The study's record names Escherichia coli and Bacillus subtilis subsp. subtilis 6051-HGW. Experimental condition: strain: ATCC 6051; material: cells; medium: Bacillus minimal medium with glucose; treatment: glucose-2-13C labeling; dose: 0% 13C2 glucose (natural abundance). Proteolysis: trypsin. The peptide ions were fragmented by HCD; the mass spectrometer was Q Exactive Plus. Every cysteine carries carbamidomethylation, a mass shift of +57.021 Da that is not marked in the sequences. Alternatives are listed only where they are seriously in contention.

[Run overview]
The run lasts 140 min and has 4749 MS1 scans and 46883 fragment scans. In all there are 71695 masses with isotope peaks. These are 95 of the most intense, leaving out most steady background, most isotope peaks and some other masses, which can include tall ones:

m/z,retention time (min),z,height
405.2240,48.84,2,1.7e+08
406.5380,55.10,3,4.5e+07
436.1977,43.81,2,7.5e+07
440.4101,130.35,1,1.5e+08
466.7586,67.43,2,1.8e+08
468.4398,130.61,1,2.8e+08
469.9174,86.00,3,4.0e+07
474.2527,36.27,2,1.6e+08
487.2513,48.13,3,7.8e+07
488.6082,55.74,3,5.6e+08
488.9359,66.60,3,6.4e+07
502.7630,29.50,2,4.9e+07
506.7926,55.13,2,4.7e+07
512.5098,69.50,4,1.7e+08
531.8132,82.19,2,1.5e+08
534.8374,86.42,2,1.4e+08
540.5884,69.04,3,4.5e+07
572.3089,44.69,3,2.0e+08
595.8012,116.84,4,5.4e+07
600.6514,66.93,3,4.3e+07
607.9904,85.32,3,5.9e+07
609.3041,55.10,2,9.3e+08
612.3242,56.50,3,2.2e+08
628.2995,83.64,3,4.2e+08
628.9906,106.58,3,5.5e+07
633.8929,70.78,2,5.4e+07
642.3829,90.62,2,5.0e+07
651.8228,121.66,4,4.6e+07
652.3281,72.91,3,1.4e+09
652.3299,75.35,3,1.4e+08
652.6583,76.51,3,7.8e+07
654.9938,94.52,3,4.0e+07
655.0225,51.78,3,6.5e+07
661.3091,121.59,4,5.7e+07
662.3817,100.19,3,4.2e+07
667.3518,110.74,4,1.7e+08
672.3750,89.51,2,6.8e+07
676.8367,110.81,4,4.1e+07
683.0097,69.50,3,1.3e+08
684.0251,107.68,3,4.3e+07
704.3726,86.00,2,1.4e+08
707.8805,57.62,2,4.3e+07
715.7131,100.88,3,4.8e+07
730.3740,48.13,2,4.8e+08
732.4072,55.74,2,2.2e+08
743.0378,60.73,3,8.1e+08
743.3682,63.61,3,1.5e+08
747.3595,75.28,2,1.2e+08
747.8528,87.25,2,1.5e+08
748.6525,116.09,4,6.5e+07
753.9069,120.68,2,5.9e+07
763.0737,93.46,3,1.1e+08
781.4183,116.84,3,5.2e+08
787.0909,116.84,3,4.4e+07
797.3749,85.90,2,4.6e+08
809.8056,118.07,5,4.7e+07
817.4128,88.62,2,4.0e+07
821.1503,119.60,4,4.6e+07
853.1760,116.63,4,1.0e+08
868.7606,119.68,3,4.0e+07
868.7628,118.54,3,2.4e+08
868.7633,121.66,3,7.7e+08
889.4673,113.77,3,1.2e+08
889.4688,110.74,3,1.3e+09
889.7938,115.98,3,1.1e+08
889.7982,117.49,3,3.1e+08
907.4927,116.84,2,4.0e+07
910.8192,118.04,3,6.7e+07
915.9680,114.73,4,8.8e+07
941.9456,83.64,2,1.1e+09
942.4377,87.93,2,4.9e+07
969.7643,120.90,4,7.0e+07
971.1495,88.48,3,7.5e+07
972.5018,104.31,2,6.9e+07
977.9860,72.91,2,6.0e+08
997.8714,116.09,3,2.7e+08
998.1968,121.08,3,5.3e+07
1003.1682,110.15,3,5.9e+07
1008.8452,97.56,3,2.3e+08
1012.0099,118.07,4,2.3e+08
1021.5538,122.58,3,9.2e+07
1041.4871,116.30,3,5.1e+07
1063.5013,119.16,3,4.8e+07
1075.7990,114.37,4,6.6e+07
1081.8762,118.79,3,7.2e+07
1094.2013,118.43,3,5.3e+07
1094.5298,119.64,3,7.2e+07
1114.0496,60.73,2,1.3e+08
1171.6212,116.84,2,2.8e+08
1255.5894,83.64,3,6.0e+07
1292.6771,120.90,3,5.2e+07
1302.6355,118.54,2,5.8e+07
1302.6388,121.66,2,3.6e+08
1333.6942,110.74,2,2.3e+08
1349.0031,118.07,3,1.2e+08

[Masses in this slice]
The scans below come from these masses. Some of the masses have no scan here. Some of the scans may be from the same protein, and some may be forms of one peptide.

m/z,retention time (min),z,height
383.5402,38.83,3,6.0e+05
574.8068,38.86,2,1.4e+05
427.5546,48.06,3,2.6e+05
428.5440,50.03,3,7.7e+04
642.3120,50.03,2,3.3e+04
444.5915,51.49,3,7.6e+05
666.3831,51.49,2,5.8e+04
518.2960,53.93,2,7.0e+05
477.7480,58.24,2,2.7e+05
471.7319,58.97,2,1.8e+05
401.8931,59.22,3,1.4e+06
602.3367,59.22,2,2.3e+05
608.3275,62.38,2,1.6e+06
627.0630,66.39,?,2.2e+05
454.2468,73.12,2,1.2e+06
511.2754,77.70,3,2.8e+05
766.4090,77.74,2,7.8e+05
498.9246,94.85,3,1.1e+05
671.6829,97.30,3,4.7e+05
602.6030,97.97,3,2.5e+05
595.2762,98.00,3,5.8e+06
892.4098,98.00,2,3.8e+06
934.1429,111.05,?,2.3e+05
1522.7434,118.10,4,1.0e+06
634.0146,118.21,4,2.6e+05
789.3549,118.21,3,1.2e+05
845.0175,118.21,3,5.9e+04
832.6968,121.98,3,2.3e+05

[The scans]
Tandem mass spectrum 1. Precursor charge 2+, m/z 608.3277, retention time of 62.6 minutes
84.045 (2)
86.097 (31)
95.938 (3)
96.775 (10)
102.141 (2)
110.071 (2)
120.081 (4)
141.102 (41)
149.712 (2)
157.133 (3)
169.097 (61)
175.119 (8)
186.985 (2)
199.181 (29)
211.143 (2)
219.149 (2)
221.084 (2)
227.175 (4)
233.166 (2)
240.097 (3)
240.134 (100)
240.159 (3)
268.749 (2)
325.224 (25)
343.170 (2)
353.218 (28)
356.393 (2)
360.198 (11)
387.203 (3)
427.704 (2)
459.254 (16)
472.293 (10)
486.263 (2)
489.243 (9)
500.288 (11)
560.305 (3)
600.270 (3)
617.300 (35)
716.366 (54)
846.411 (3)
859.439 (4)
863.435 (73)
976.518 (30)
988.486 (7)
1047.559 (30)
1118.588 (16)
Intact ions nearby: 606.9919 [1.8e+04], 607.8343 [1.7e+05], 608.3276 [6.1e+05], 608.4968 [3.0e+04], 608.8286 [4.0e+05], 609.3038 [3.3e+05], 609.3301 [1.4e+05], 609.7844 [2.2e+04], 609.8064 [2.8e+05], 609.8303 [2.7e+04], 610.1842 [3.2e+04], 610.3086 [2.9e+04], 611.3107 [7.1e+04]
Proposed peptide: unknown

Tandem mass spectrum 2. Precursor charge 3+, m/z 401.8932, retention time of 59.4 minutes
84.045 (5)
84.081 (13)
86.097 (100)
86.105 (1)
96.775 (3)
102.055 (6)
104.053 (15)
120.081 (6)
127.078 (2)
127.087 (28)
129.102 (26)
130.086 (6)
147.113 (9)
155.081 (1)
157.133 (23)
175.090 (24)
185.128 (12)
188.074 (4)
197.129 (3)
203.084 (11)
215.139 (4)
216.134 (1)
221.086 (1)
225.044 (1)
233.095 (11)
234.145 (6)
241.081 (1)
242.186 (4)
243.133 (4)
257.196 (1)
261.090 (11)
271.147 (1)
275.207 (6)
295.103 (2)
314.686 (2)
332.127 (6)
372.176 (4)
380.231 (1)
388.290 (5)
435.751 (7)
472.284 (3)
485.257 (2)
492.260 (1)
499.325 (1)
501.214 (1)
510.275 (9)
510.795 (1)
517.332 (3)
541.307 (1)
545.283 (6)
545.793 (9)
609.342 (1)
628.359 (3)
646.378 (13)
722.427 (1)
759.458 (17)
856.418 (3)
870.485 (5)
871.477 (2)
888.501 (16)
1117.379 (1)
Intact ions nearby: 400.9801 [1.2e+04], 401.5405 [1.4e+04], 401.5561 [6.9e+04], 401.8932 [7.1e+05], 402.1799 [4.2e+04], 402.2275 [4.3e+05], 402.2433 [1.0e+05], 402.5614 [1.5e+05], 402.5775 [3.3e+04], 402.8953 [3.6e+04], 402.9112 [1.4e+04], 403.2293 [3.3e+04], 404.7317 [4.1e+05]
Proposed peptide: IAMEIEELKK - 99%
From: Septum site-determining protein DivIVA (divIVA, P71021)
Ions assigned: 84.045 = E-H2O immonium | 84.081 = K-NH3 immonium | 86.097 = L/I immonium | 102.055 = E immonium | 104.053 = M immonium | 129.102 = y1-H2O | 130.086 = y1-NH3 | 147.113 = y1 | 157.133 = a2 | 175.090 = int(AM-CO) | 185.128 = b2 | 203.084 = int(AM) | 215.139 = int(EI-CO) | 233.095 = int(ME-CO) | 242.186 = int(LK) | 243.133 = int(EI) | 257.196 = y2-H2O | 261.090 = int(ME) | 275.207 = y2 | 314.686 = y5-H2O^2 | 332.127 = int(AME) | 372.176 = int(EIE) | 380.231 = y6^2 | 388.290 = y3 | 435.751 = y7-H2O^2 | 485.257 = int(IEEL) | 499.325 = y4-H2O | 501.214 = int(EIEE) | 510.275 = y8^2 | 517.332 = y4 | 545.793 = y9^2 | 628.359 = y5-H2O | 646.378 = y5 | 759.458 = y6 | 870.485 = y7-H2O | 871.477 = y7-NH3 | 888.501 = y7

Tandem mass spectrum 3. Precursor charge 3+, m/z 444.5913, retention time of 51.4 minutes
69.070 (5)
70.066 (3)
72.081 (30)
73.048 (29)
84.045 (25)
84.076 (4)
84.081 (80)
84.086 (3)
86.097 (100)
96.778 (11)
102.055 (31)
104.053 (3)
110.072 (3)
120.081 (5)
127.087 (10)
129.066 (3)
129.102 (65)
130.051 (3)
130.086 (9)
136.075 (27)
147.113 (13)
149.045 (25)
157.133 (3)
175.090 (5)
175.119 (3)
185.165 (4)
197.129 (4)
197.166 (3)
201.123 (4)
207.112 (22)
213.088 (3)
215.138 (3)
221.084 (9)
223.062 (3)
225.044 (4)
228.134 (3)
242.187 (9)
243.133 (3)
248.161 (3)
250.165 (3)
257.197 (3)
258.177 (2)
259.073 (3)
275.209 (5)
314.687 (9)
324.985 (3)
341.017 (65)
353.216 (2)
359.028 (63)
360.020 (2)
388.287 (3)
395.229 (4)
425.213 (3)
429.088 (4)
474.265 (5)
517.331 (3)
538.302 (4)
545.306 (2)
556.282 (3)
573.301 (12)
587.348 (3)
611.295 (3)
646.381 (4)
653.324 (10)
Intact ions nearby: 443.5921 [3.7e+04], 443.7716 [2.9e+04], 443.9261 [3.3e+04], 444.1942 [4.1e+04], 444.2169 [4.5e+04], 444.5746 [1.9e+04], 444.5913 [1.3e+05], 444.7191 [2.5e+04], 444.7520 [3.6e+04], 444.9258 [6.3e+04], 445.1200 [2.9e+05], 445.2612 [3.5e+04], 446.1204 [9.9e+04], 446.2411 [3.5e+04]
Against scan 2, the neutral mass is about 128.09 Da heavier. The peaks in common include that scan's y1, y2, y3, y4 and y5.
Proposed peptide: KIAMEIEELKK - 99%
From: Septum site-determining protein DivIVA (divIVA, P71021)
Ions assigned: 84.045 = E-H2O immonium | 84.081 = K-NH3 immonium | 86.097 = L/I immonium | 102.055 = E immonium | 104.053 = M immonium | 129.102 = y1-H2O | 130.086 = y1-NH3 | 147.113 = y1 | 242.187 = b2 | 250.165 = y4-H2O^2 | 257.197 = y2-H2O | 258.177 = y2-NH3 | 275.209 = y2 | 314.687 = y5-H2O^2 | 388.287 = y3 | 517.331 = y4 | 556.282 = b5-NH3 | 573.301 = b5 | 646.381 = y5

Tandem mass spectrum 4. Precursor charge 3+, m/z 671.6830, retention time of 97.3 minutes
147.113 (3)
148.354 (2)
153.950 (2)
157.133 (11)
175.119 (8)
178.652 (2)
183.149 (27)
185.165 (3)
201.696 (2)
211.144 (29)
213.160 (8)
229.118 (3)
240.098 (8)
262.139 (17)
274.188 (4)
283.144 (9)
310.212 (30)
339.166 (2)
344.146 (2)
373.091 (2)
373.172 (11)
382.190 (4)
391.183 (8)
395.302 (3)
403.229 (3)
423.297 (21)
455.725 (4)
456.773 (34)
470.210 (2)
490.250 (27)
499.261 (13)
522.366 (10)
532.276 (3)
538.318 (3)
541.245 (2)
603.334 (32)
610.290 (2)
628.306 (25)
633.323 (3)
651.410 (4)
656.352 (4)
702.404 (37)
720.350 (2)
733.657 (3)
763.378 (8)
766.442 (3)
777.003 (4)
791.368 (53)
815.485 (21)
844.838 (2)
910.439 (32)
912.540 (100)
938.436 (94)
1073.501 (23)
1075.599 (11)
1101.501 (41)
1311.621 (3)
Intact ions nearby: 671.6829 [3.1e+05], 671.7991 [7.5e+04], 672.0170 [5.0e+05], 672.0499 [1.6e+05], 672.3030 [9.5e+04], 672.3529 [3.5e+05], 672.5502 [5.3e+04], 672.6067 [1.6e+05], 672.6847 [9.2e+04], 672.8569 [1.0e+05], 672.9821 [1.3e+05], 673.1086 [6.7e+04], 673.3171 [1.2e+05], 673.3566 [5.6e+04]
Proposed peptide: IRNDEYFYPLVLVEDK - 99%
From: Putative disulfide oxidoreductase YuzD (yuzD, O32118)
Ions assigned: 147.113 = y1 | 183.149 = int(PL-CO) | 185.165 = int(LV-CO) | 211.144 = int(PL) | 213.160 = int(LV) | 229.118 = int(VE) | 262.139 = y2 | 310.212 = int(PLV) | 344.146 = int(VED) | 373.172 = y3-H2O | 391.183 = y3 | 423.297 = int(PLVL) | 456.773 = y8^2 | 490.250 = y4 | 499.261 = b4 | 522.366 = int(PLVLV) | 603.334 = y5 | 610.290 = b5-H2O | 628.306 = b5 | 651.410 = int(PLVLVE) | 702.404 = y6 | 763.378 = a6 | 791.368 = b6 | 815.485 = y7 | 910.439 = a7 | 912.540 = y8 | 938.436 = b7 | 1073.501 = a8 | 1075.599 = y9 | 1101.501 = b8

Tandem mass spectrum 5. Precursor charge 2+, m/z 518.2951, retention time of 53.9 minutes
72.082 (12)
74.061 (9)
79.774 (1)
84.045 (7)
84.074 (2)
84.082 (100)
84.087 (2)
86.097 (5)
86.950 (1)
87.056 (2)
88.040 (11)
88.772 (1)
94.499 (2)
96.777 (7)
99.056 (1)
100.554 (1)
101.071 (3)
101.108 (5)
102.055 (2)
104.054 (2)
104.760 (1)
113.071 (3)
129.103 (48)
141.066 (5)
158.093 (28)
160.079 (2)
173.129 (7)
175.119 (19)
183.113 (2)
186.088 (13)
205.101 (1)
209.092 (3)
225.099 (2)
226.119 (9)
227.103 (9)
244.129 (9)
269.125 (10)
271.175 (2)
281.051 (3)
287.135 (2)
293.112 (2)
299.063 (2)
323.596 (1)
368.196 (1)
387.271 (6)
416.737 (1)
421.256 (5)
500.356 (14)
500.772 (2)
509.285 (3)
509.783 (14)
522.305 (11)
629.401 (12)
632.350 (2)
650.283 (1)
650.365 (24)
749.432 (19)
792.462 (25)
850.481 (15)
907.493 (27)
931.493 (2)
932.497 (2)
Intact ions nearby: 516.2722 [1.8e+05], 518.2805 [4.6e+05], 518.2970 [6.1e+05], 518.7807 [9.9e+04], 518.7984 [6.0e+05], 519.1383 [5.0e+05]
Proposed peptide: KDYEIVLR - 99%
From: Septum site-determining protein DivIVA (divIVA, P71021)
Ions assigned: 72.082 = V immonium | 84.045 = E-H2O immonium | 84.082 = K-NH3 immonium | 86.097 = L/I immonium | 88.040 = D immonium | 101.108 = a1 | 102.055 = E immonium | 158.093 = y1-NH3 | 175.119 = y1 | 226.119 = b2-H2O | 227.103 = b2-NH3 | 244.129 = b2 | 271.175 = y2-NH3 | 387.271 = y3 | 500.356 = y4 | 509.783 = parent-NH3^2 | 629.401 = y5 | 792.462 = y6 | 907.493 = y7

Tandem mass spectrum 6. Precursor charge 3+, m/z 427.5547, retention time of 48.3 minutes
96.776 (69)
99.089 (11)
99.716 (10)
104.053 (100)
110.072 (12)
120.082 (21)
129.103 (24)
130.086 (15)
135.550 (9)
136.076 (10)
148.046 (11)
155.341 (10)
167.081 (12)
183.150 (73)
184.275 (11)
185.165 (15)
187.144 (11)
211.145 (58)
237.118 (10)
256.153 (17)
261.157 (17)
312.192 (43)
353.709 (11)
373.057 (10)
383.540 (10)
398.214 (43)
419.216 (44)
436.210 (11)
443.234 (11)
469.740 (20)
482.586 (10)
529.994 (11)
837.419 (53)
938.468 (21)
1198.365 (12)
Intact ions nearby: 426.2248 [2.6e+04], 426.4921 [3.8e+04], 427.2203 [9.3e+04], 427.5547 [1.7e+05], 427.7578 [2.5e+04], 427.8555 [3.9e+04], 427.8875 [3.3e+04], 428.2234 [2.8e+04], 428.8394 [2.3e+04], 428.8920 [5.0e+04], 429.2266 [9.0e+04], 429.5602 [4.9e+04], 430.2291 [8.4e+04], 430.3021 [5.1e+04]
Proposed peptide: MPLTPNDIHNK isolated at M+1 - 99%
From: Septum site-determining protein DivIVA (divIVA, P71021)
Ions assigned: 104.053 = M immonium | 110.072 = H immonium | 129.103 = y1-H2O | 130.086 = y1-NH3 | 183.150 = int(PL-CO) | 211.145 = int(PL) | 256.153 = y4^2 | 261.157 = y2 | 312.192 = int(PLT) | 383.540 = y10^3 | 398.214 = y3 | 419.216 = y7^2 | 443.234 = b4 | 469.740 = y8^2 | 837.419 = y7 | 938.468 = y8

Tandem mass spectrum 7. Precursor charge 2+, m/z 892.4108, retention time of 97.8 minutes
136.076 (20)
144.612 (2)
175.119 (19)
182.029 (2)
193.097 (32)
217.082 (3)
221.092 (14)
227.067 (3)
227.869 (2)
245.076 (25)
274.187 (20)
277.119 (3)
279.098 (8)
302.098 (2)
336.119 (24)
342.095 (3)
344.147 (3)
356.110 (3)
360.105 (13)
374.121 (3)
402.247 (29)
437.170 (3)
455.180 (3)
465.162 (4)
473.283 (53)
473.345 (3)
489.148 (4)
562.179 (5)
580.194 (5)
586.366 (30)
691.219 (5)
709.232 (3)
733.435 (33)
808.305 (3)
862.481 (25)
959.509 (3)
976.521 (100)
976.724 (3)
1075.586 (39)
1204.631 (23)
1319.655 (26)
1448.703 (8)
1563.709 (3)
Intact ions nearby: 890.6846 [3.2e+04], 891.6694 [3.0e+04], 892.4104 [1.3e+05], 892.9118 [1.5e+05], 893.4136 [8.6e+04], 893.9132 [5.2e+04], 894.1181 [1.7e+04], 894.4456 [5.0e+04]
Proposed peptide: GYDEDEVNEFLAQVR - 99%
From: Septum site-determining protein DivIVA (divIVA, P71021)
Ions assigned: 136.076 = Y immonium | 175.119 = y1 | 193.097 = a2 | 217.082 = int(DE-CO) | 221.092 = b2 | 227.067 = int(DE-H2O) | 245.076 = int(DE) | 274.187 = y2 | 277.119 = int(EF) | 279.098 = int(YD) | 336.119 = b3 | 342.095 = int(DED-H2O) | 344.147 = int(DEV) | 356.110 = int(EDE-H2O) | 360.105 = int(DED) | 374.121 = int(EDE) | 402.247 = y3 | 437.170 = a4 | 465.162 = b4 | 473.283 = y4 | 489.148 = int(DEDE) | 562.179 = b5-H2O | 580.194 = b5 | 586.366 = y5 | 691.219 = b6-H2O | 709.232 = b6 | 733.435 = y6 | 808.305 = b7 | 862.481 = y7 | 976.521 = y8 | 1075.586 = y9 | 1204.631 = y10 | 1319.655 = y11 | 1448.703 = y12

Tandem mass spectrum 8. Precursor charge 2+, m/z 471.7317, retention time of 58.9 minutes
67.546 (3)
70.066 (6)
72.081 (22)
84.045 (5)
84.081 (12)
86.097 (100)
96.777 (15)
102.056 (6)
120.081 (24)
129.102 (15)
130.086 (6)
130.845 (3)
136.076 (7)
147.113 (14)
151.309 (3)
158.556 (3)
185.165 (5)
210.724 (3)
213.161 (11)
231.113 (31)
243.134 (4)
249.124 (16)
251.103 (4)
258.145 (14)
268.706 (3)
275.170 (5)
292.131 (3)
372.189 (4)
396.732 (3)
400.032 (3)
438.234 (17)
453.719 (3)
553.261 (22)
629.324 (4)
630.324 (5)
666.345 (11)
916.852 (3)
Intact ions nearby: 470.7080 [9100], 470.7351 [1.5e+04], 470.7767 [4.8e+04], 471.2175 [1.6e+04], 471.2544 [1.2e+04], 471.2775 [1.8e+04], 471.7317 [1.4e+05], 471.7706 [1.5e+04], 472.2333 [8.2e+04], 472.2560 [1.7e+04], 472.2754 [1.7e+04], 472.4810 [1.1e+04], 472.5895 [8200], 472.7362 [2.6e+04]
Proposed peptide: EFLDYQK - 99%
From: HTH-type transcriptional regulator SinR (sinR, P06533)
Ions assigned: 84.045 = E-H2O immonium | 84.081 = K-NH3 immonium | 86.097 = L/I immonium | 102.056 = a1 | 120.081 = F immonium | 129.102 = y1-H2O | 130.086 = y1-NH3 | 136.076 = Y immonium | 147.113 = y1 | 249.124 = a2 | 258.145 = y2-NH3 | 275.170 = y2 | 292.131 = int(YQ) | 372.189 = b3-H2O | 438.234 = y3 | 553.261 = y4 | 666.345 = y5

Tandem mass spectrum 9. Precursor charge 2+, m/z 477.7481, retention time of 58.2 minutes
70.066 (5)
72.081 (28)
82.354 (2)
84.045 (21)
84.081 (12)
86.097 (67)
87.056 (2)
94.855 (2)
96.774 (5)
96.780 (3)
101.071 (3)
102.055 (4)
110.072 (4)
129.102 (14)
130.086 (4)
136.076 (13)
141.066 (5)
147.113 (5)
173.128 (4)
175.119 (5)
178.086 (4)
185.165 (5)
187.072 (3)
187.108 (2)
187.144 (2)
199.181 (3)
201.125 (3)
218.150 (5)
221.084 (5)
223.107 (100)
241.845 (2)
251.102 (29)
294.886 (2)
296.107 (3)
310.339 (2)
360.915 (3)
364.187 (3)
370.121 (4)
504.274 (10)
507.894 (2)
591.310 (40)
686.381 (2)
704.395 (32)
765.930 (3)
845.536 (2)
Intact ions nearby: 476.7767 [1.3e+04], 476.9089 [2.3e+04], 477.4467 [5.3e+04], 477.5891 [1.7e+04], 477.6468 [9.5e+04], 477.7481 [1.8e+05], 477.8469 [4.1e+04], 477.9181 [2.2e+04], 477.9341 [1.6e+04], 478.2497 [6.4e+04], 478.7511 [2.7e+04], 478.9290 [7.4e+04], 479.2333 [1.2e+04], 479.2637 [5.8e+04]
Proposed peptide: SYLSSIER - 98%
From: HTH-type transcriptional regulator SinR (sinR, P06533)
Ions assigned: 84.045 = E-H2O immonium | 86.097 = L/I immonium | 102.055 = E immonium | 136.076 = Y immonium | 173.128 = int(LS-CO) | 175.119 = y1 | 201.125 = int(LS) | 223.107 = a2 | 251.102 = b2 | 364.187 = b3 | 504.274 = y4 | 591.310 = y5 | 686.381 = y6-H2O | 704.395 = y6

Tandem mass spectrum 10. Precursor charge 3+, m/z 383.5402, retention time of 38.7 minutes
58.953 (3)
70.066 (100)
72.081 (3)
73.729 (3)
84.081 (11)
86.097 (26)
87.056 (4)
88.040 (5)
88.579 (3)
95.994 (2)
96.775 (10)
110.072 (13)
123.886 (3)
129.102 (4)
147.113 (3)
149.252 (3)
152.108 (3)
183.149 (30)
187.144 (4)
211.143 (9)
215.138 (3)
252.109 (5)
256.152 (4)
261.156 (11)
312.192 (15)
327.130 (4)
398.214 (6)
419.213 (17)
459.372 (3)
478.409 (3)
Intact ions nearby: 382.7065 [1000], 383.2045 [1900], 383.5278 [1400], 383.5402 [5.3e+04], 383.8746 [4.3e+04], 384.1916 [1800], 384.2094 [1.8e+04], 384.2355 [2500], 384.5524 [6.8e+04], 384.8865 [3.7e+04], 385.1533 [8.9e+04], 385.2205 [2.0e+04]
Proposed peptide: PLTPNDIHNK - 99%
From: Septum site-determining protein DivIVA (divIVA, P71021)
Ions assigned: 70.066 = P immonium | 84.081 = K-NH3 immonium | 86.097 = L/I immonium | 87.056 = N immonium | 88.040 = D immonium | 110.072 = H immonium | 129.102 = y1-H2O | 147.113 = y1 | 183.149 = a2 | 187.144 = int(LT-CO) | 211.143 = b2 | 215.138 = int(LT) | 252.109 = int(HN) | 256.152 = y4^2 | 261.156 = y2 | 312.192 = b3 | 327.130 = int(PND) | 398.214 = y3 | 419.213 = y7^2

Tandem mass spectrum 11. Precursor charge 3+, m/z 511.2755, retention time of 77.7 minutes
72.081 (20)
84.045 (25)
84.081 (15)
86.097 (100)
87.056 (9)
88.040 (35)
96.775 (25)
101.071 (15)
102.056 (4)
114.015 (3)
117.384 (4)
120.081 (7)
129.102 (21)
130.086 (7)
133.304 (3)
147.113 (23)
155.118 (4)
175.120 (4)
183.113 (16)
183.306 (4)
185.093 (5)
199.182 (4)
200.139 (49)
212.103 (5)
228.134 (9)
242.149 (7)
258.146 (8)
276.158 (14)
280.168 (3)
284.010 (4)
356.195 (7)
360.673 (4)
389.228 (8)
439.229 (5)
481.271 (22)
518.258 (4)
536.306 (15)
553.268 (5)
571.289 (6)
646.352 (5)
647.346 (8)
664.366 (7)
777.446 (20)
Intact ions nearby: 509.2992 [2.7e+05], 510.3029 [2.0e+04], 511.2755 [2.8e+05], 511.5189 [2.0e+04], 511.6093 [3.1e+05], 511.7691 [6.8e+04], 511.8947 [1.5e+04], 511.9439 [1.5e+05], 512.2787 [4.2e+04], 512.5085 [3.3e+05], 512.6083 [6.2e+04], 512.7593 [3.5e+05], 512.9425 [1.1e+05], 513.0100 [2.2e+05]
Proposed peptide: NLQTNPSIQFLEK - 99%
From: HTH-type transcriptional regulator SinR (sinR, P06533)
Ions assigned: 84.045 = E-H2O immonium | 84.081 = K-NH3 immonium | 86.097 = L/I immonium | 87.056 = a1 | 101.071 = Q immonium | 102.056 = E immonium | 120.081 = F immonium | 129.102 = y1-H2O | 130.086 = y1-NH3 | 147.113 = y1 | 185.093 = int(PS) | 200.139 = a2 | 212.103 = int(NP) | 228.134 = b2 | 242.149 = int(LQ) | 258.146 = y2-H2O | 276.158 = y2 | 356.195 = b3 | 389.228 = y6^2 | 439.229 = b4-H2O | 481.271 = y8^2 | 518.258 = int(QFLE) | 536.306 = y4 | 553.268 = b5-H2O | 571.289 = b5 | 646.352 = y5-H2O | 647.346 = y5-NH3 | 664.366 = y5 | 777.446 = y6

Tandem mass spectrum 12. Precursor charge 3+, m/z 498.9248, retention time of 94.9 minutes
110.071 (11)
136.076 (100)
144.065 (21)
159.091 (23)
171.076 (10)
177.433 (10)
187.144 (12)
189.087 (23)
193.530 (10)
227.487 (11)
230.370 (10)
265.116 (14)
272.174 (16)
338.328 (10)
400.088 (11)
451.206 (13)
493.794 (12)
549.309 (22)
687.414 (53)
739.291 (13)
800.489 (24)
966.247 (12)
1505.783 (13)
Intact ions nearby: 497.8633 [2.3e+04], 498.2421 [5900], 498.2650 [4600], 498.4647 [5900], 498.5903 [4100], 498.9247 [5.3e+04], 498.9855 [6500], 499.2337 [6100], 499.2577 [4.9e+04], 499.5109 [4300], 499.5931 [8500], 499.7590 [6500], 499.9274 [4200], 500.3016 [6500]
Proposed peptide: DTYEWLEAALKR - 90%
From: Putative disulfide oxidoreductase YuzD (yuzD, O32118)
Ions assigned: 136.076 = Y immonium | 159.091 = W immonium | 189.087 = a2 | 493.794 = y8^2 | 549.309 = y9-H2O^2 | 687.414 = y6 | 800.489 = y7

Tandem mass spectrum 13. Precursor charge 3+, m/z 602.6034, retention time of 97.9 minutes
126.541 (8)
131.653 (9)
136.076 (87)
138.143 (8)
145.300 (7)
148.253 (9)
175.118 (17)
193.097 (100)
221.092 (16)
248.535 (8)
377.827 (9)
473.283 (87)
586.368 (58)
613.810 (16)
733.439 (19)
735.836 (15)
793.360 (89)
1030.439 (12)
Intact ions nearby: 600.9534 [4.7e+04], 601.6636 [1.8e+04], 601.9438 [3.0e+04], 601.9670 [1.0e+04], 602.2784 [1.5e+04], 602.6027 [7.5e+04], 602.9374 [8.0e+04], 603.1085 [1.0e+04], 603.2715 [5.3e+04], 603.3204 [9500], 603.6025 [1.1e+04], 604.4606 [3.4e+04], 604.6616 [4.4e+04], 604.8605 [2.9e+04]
Compared with scan 7, this peptide measures about 21.98 Da heavier. The peaks in common include that scan's b2, y1, y4, y5 and y6.
Proposed peptide: GYDEDEVNEFLAQVR and a sodium ion in place of a proton (+21.982 Da), position not fixed by the fragments - 90%
From: Septum site-determining protein DivIVA (divIVA, P71021)
Ions assigned: 136.076 = Y immonium | 175.118 = y1 | 193.097 = a2 | 221.092 = b2 | 473.283 = y4 | 586.368 = y5 | 613.810 = y10^2 | 733.439 = y6 | 793.360 = y13^2

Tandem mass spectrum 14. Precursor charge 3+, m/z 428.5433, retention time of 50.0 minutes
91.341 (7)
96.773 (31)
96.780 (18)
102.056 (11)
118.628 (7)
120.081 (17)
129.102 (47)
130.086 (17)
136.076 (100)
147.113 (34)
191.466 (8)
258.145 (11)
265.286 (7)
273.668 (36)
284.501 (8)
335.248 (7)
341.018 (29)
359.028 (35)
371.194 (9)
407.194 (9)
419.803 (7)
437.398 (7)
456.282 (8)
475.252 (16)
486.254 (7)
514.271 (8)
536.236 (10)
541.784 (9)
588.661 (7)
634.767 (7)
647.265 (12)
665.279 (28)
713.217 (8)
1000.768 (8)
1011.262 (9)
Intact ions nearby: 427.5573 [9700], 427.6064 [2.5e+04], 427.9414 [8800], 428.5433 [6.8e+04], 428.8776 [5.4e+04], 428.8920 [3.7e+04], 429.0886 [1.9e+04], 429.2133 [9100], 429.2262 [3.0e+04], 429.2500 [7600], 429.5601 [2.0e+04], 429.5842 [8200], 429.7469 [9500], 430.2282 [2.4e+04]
Proposed peptide: LKDVYEEMEK - 99%
From: Putative disulfide oxidoreductase YuzD (yuzD, O32118)
Ions assigned: 102.056 = E immonium | 129.102 = y1-H2O | 130.086 = y1-NH3 | 136.076 = Y immonium | 147.113 = y1 | 258.145 = y2-H2O | 407.194 = y3 | 456.282 = b4 | 536.236 = y4 | 647.265 = y5-H2O | 665.279 = y5

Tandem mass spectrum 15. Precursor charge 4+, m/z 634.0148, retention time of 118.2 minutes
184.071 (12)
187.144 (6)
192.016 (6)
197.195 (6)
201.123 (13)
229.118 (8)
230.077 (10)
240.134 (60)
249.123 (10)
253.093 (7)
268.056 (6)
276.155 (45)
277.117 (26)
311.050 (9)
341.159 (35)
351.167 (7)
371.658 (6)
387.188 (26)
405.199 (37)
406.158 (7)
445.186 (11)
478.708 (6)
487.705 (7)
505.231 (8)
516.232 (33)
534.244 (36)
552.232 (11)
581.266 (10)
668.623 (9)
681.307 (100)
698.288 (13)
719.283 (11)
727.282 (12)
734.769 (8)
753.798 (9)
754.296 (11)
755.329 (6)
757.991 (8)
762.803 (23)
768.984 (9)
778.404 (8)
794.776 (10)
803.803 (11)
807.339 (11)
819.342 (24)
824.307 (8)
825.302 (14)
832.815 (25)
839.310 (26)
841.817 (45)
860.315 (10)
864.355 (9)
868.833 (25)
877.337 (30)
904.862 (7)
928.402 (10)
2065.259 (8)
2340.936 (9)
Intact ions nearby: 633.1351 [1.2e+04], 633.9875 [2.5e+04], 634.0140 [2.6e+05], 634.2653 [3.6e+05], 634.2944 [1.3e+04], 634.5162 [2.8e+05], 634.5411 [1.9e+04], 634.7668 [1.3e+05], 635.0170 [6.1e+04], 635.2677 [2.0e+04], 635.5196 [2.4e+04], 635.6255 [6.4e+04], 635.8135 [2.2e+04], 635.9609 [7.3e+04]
Proposed peptide: NDDWDHLLEYEVDAVFEEKE plus a calcium ion in place of two protons (+37.947 Da), site not determined - 90%
From: Septum site-determining protein DivIVA (divIVA, P71021)
Ions assigned: 201.123 = int(EV-CO) | 229.118 = int(EV) | 230.077 = b2 | 249.123 = int(FE-CO) | 253.093 = int(DH) | 276.155 = y2 | 277.117 = int(FE) | 341.159 = y5^2 | 387.188 = y3-H2O | 405.199 = y3 | 406.158 = int(FEE) | 505.231 = b8^2 | 516.232 = y4-H2O | 534.244 = y4 | 552.232 = y9^2 | 681.307 = y5 | 698.288 = y11^2 | 753.798 = y12-H2O^2 | 754.296 = y12-NH3^2 | 762.803 = y12^2 | 819.342 = y13^2 | 832.815 = b13-H2O^2 | 841.817 = b13^2 | 868.833 = b14-NH3^2 | 877.337 = b14^2

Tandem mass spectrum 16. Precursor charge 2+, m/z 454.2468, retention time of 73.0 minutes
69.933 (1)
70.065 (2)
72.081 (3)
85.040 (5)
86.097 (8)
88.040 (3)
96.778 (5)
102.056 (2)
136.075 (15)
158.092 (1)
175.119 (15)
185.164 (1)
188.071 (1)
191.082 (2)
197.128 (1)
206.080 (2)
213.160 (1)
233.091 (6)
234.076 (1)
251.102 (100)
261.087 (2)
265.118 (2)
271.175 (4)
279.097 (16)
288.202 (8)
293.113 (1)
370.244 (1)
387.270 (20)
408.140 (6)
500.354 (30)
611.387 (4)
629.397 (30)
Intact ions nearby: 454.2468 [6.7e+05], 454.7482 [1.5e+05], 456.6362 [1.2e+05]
Compared with scan 5, the neutral mass is about 128.10 Da lighter. Shared peaks include scan 5's y1, y3, y4 and y5.
Proposed peptide: DYEIVLR - 99%
From: Septum site-determining protein DivIVA (divIVA, P71021)
Ions assigned: 72.081 = V immonium | 86.097 = L/I immonium | 88.040 = a1 | 102.056 = E immonium | 136.075 = Y immonium | 158.092 = y1-NH3 | 175.119 = y1 | 185.164 = int(IV-CO) | 213.160 = int(IV) | 251.102 = a2 | 261.087 = b2-H2O | 265.118 = int(YE-CO) | 271.175 = y2-NH3 | 279.097 = b2 | 288.202 = y2 | 293.113 = int(YE) | 370.244 = y3-NH3 | 387.270 = y3 | 408.140 = b3 | 500.354 = y4 | 611.387 = y5-H2O | 629.397 = y5

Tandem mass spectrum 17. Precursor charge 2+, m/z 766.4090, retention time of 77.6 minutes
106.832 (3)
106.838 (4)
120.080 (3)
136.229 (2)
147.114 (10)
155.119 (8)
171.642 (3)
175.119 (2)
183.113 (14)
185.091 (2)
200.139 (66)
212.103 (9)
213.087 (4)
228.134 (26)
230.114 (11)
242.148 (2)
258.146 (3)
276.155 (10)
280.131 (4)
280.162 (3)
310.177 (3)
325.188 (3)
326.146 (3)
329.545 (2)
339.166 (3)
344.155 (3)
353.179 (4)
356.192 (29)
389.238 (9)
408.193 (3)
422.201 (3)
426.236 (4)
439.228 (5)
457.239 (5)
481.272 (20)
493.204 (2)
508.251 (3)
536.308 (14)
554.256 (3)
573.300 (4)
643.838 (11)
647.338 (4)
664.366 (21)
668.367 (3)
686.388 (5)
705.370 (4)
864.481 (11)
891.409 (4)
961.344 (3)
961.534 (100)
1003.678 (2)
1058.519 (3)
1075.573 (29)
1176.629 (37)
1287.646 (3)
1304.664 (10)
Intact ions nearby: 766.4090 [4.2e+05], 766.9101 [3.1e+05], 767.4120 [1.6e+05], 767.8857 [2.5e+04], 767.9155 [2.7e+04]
The same neutral mass as scan 11, at another charge and at about the same time. Shared peaks include that scan's b2, b3, y1, y2, y4, y5 and y8^2.
Proposed peptide: NLQTNPSIQFLEK - 99%
From: HTH-type transcriptional regulator SinR (sinR, P06533)
Ions assigned: 120.080 = F immonium | 147.114 = y1 | 185.091 = int(PS) | 200.139 = a2 | 212.103 = int(NP) | 228.134 = b2 | 230.114 = int(QT) | 242.148 = int(LQ) | 258.146 = y2-H2O | 276.155 = y2 | 326.146 = int(QTN-H2O) | 339.166 = b3-NH3 | 344.155 = int(QTN) | 356.192 = b3 | 389.238 = y3 | 426.236 = int(PSIQ) | 439.228 = b4-H2O | 457.239 = b4 | 481.272 = y8^2 | 536.308 = y4 | 554.256 = b5-NH3 | 573.300 = int(PSIQF) | 643.838 = y11-H2O^2 | 647.338 = y5-NH3 | 664.366 = y5 | 686.388 = int(PSIQFL) | 864.481 = y7 | 961.534 = y8 | 1075.573 = y9 | 1176.629 = y10 | 1287.646 = y11-NH3

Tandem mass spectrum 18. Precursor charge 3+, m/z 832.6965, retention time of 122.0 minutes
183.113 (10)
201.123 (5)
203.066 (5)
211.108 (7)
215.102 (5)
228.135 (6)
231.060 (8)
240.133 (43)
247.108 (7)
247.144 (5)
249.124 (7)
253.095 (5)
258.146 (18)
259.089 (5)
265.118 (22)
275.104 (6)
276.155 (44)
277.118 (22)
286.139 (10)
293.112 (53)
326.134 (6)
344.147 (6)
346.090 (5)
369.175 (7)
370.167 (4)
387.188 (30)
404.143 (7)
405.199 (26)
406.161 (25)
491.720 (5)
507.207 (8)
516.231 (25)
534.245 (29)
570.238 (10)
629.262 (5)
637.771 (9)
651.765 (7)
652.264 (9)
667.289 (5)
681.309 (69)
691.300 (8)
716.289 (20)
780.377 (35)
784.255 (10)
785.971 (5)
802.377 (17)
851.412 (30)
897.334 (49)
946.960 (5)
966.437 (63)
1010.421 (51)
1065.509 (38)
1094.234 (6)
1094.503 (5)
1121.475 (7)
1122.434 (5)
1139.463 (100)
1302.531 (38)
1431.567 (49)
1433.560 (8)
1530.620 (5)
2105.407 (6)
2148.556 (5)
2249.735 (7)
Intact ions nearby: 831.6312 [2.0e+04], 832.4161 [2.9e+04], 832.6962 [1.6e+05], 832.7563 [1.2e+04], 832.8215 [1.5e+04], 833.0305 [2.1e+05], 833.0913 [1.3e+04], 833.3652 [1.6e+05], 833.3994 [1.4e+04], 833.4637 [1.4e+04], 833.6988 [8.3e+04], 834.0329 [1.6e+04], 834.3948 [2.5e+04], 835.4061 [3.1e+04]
Against scan 15, this peptide measures about 36.96 Da lighter. Shared peaks include that scan's y2, y3, y4 and y5.
Proposed peptide: N(deam)DDWDHLLEYEVDAVFEEKE - 98%
From: Septum site-determining protein DivIVA (divIVA, P71021)
Ions assigned: 203.066 = a2 | 215.102 = int(VD) | 231.060 = b2 | 247.144 = int(VF) | 249.124 = int(FE-CO) | 253.095 = int(DH) | 258.146 = y2-H2O | 265.118 = int(EY-CO) | 275.104 = int(EY-H2O) | 276.155 = y2 | 277.118 = int(FE) | 286.139 = int(VDA) | 293.112 = int(EY) | 326.134 = int(EVD-H2O) | 344.147 = int(EVD) | 346.090 = b3 | 387.188 = y3-H2O | 405.199 = y3 | 406.161 = int(FEE) | 507.207 = int(YEVD) | 516.231 = y4-H2O | 534.245 = y4 | 570.238 = b9^2 | 651.765 = b10^2 | 652.264 = b10^2+i | 681.309 = y5 | 716.289 = b11^2 | 780.377 = y6 | 784.255 = b6 | 851.412 = y7 | 897.334 = b7 | 966.437 = y8 | 1010.421 = b8 | 1065.509 = y9 | 1122.434 = b9-NH3 | 1139.463 = b9 | 1302.531 = b10 | 1431.567 = b11 | 1530.620 = b12

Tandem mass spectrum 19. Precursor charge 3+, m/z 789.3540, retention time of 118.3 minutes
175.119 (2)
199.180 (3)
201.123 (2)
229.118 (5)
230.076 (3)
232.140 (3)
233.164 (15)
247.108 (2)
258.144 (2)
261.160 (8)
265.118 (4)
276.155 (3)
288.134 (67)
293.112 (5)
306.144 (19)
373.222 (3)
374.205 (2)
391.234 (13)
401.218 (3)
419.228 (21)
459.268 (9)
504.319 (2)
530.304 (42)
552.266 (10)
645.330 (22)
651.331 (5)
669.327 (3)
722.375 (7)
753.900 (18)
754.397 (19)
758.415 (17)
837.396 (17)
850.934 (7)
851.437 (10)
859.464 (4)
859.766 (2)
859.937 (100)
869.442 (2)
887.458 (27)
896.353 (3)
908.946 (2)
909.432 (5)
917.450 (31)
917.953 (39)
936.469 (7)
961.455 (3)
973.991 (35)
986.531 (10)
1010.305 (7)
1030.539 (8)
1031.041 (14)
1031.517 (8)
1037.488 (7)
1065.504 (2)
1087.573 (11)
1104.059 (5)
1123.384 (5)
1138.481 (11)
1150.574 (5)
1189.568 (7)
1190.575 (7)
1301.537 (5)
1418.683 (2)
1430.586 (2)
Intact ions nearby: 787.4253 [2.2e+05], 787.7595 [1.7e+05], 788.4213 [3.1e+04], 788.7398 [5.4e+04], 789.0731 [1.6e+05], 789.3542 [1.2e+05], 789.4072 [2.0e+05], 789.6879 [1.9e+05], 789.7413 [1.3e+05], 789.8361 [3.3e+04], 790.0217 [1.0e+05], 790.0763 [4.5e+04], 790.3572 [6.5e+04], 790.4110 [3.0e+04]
Proposed peptide: NDDWDHLLEYEVDAVFEEK - 90%
From: Septum site-determining protein DivIVA (divIVA, P71021)
Ions assigned: 230.076 = b2 | 258.144 = y2-H2O | 276.155 = y2 | 552.266 = y4 | 651.331 = y5 | 722.375 = y6 | 837.396 = y7 | 896.353 = b7 | 909.432 = y15-H2O^2 | 936.469 = y8 | 1065.504 = y9 | 1138.481 = b9 | 1301.537 = b10 | 1430.586 = b11

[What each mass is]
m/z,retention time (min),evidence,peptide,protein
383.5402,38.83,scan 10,PLTPNDIHNK,divIVA
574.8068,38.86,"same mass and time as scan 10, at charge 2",PLTPNDIHNK,divIVA
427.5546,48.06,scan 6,MPLTPNDIHNK isolated at M+1,divIVA
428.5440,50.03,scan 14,LKDVYEEMEK,yuzD
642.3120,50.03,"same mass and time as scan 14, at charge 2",LKDVYEEMEK,yuzD
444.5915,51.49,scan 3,KIAMEIEELKK,divIVA
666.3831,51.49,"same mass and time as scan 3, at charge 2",KIAMEIEELKK,divIVA
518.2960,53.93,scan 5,KDYEIVLR,divIVA
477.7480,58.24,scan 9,SYLSSIER,sinR
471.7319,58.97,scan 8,EFLDYQK,sinR
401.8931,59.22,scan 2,IAMEIEELKK,divIVA
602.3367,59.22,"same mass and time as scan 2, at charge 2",IAMEIEELKK,divIVA
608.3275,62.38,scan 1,unknown,-
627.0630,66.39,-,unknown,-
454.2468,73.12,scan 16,DYEIVLR,divIVA
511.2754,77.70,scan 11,NLQTNPSIQFLEK,sinR
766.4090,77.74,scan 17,NLQTNPSIQFLEK,sinR
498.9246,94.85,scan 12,DTYEWLEAALKR,yuzD
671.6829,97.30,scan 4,IRNDEYFYPLVLVEDK,yuzD
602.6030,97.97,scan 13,"GYDEDEVNEFLAQVR, carrying a sodium ion in place of a proton (+21.982 Da) at an undetermined site",divIVA
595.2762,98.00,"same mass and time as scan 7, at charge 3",GYDEDEVNEFLAQVR,divIVA
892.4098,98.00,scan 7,GYDEDEVNEFLAQVR,divIVA
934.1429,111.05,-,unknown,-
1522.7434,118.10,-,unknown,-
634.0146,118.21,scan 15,"NDDWDHLLEYEVDAVFEEKE plus a calcium ion in place of two protons (+37.947 Da), site not determined",divIVA
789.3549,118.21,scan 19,NDDWDHLLEYEVDAVFEEK,divIVA
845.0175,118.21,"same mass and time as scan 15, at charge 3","NDDWDHLLEYEVDAVFEEKE and a calcium ion in place of two protons (+37.947 Da), position not fixed by the fragments",divIVA
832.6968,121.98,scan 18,N(deam)DDWDHLLEYEVDAVFEEKE,divIVA

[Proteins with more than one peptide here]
- Scans 2, 3, 5, 6, 7, 10, 13, 15, 16, 18 and 19: 9 peptides of Septum site-determining protein DivIVA (divIVA, P71021). These scans cover residues 1-11, 19-41, 113-123 and 145-164 of its 164 residues.
- Scans 4, 12 and 14: 3 peptides of Putative disulfide oxidoreductase YuzD (yuzD, O32118). These scans cover residues 27-38, 68-83 and 92-101 of its 108 residues.
- Scans 8, 9, 11 and 17: 3 peptides of HTH-type transcriptional regulator SinR (sinR, P06533). These scans cover residues 29-49 and 97-103 of its 111 residues.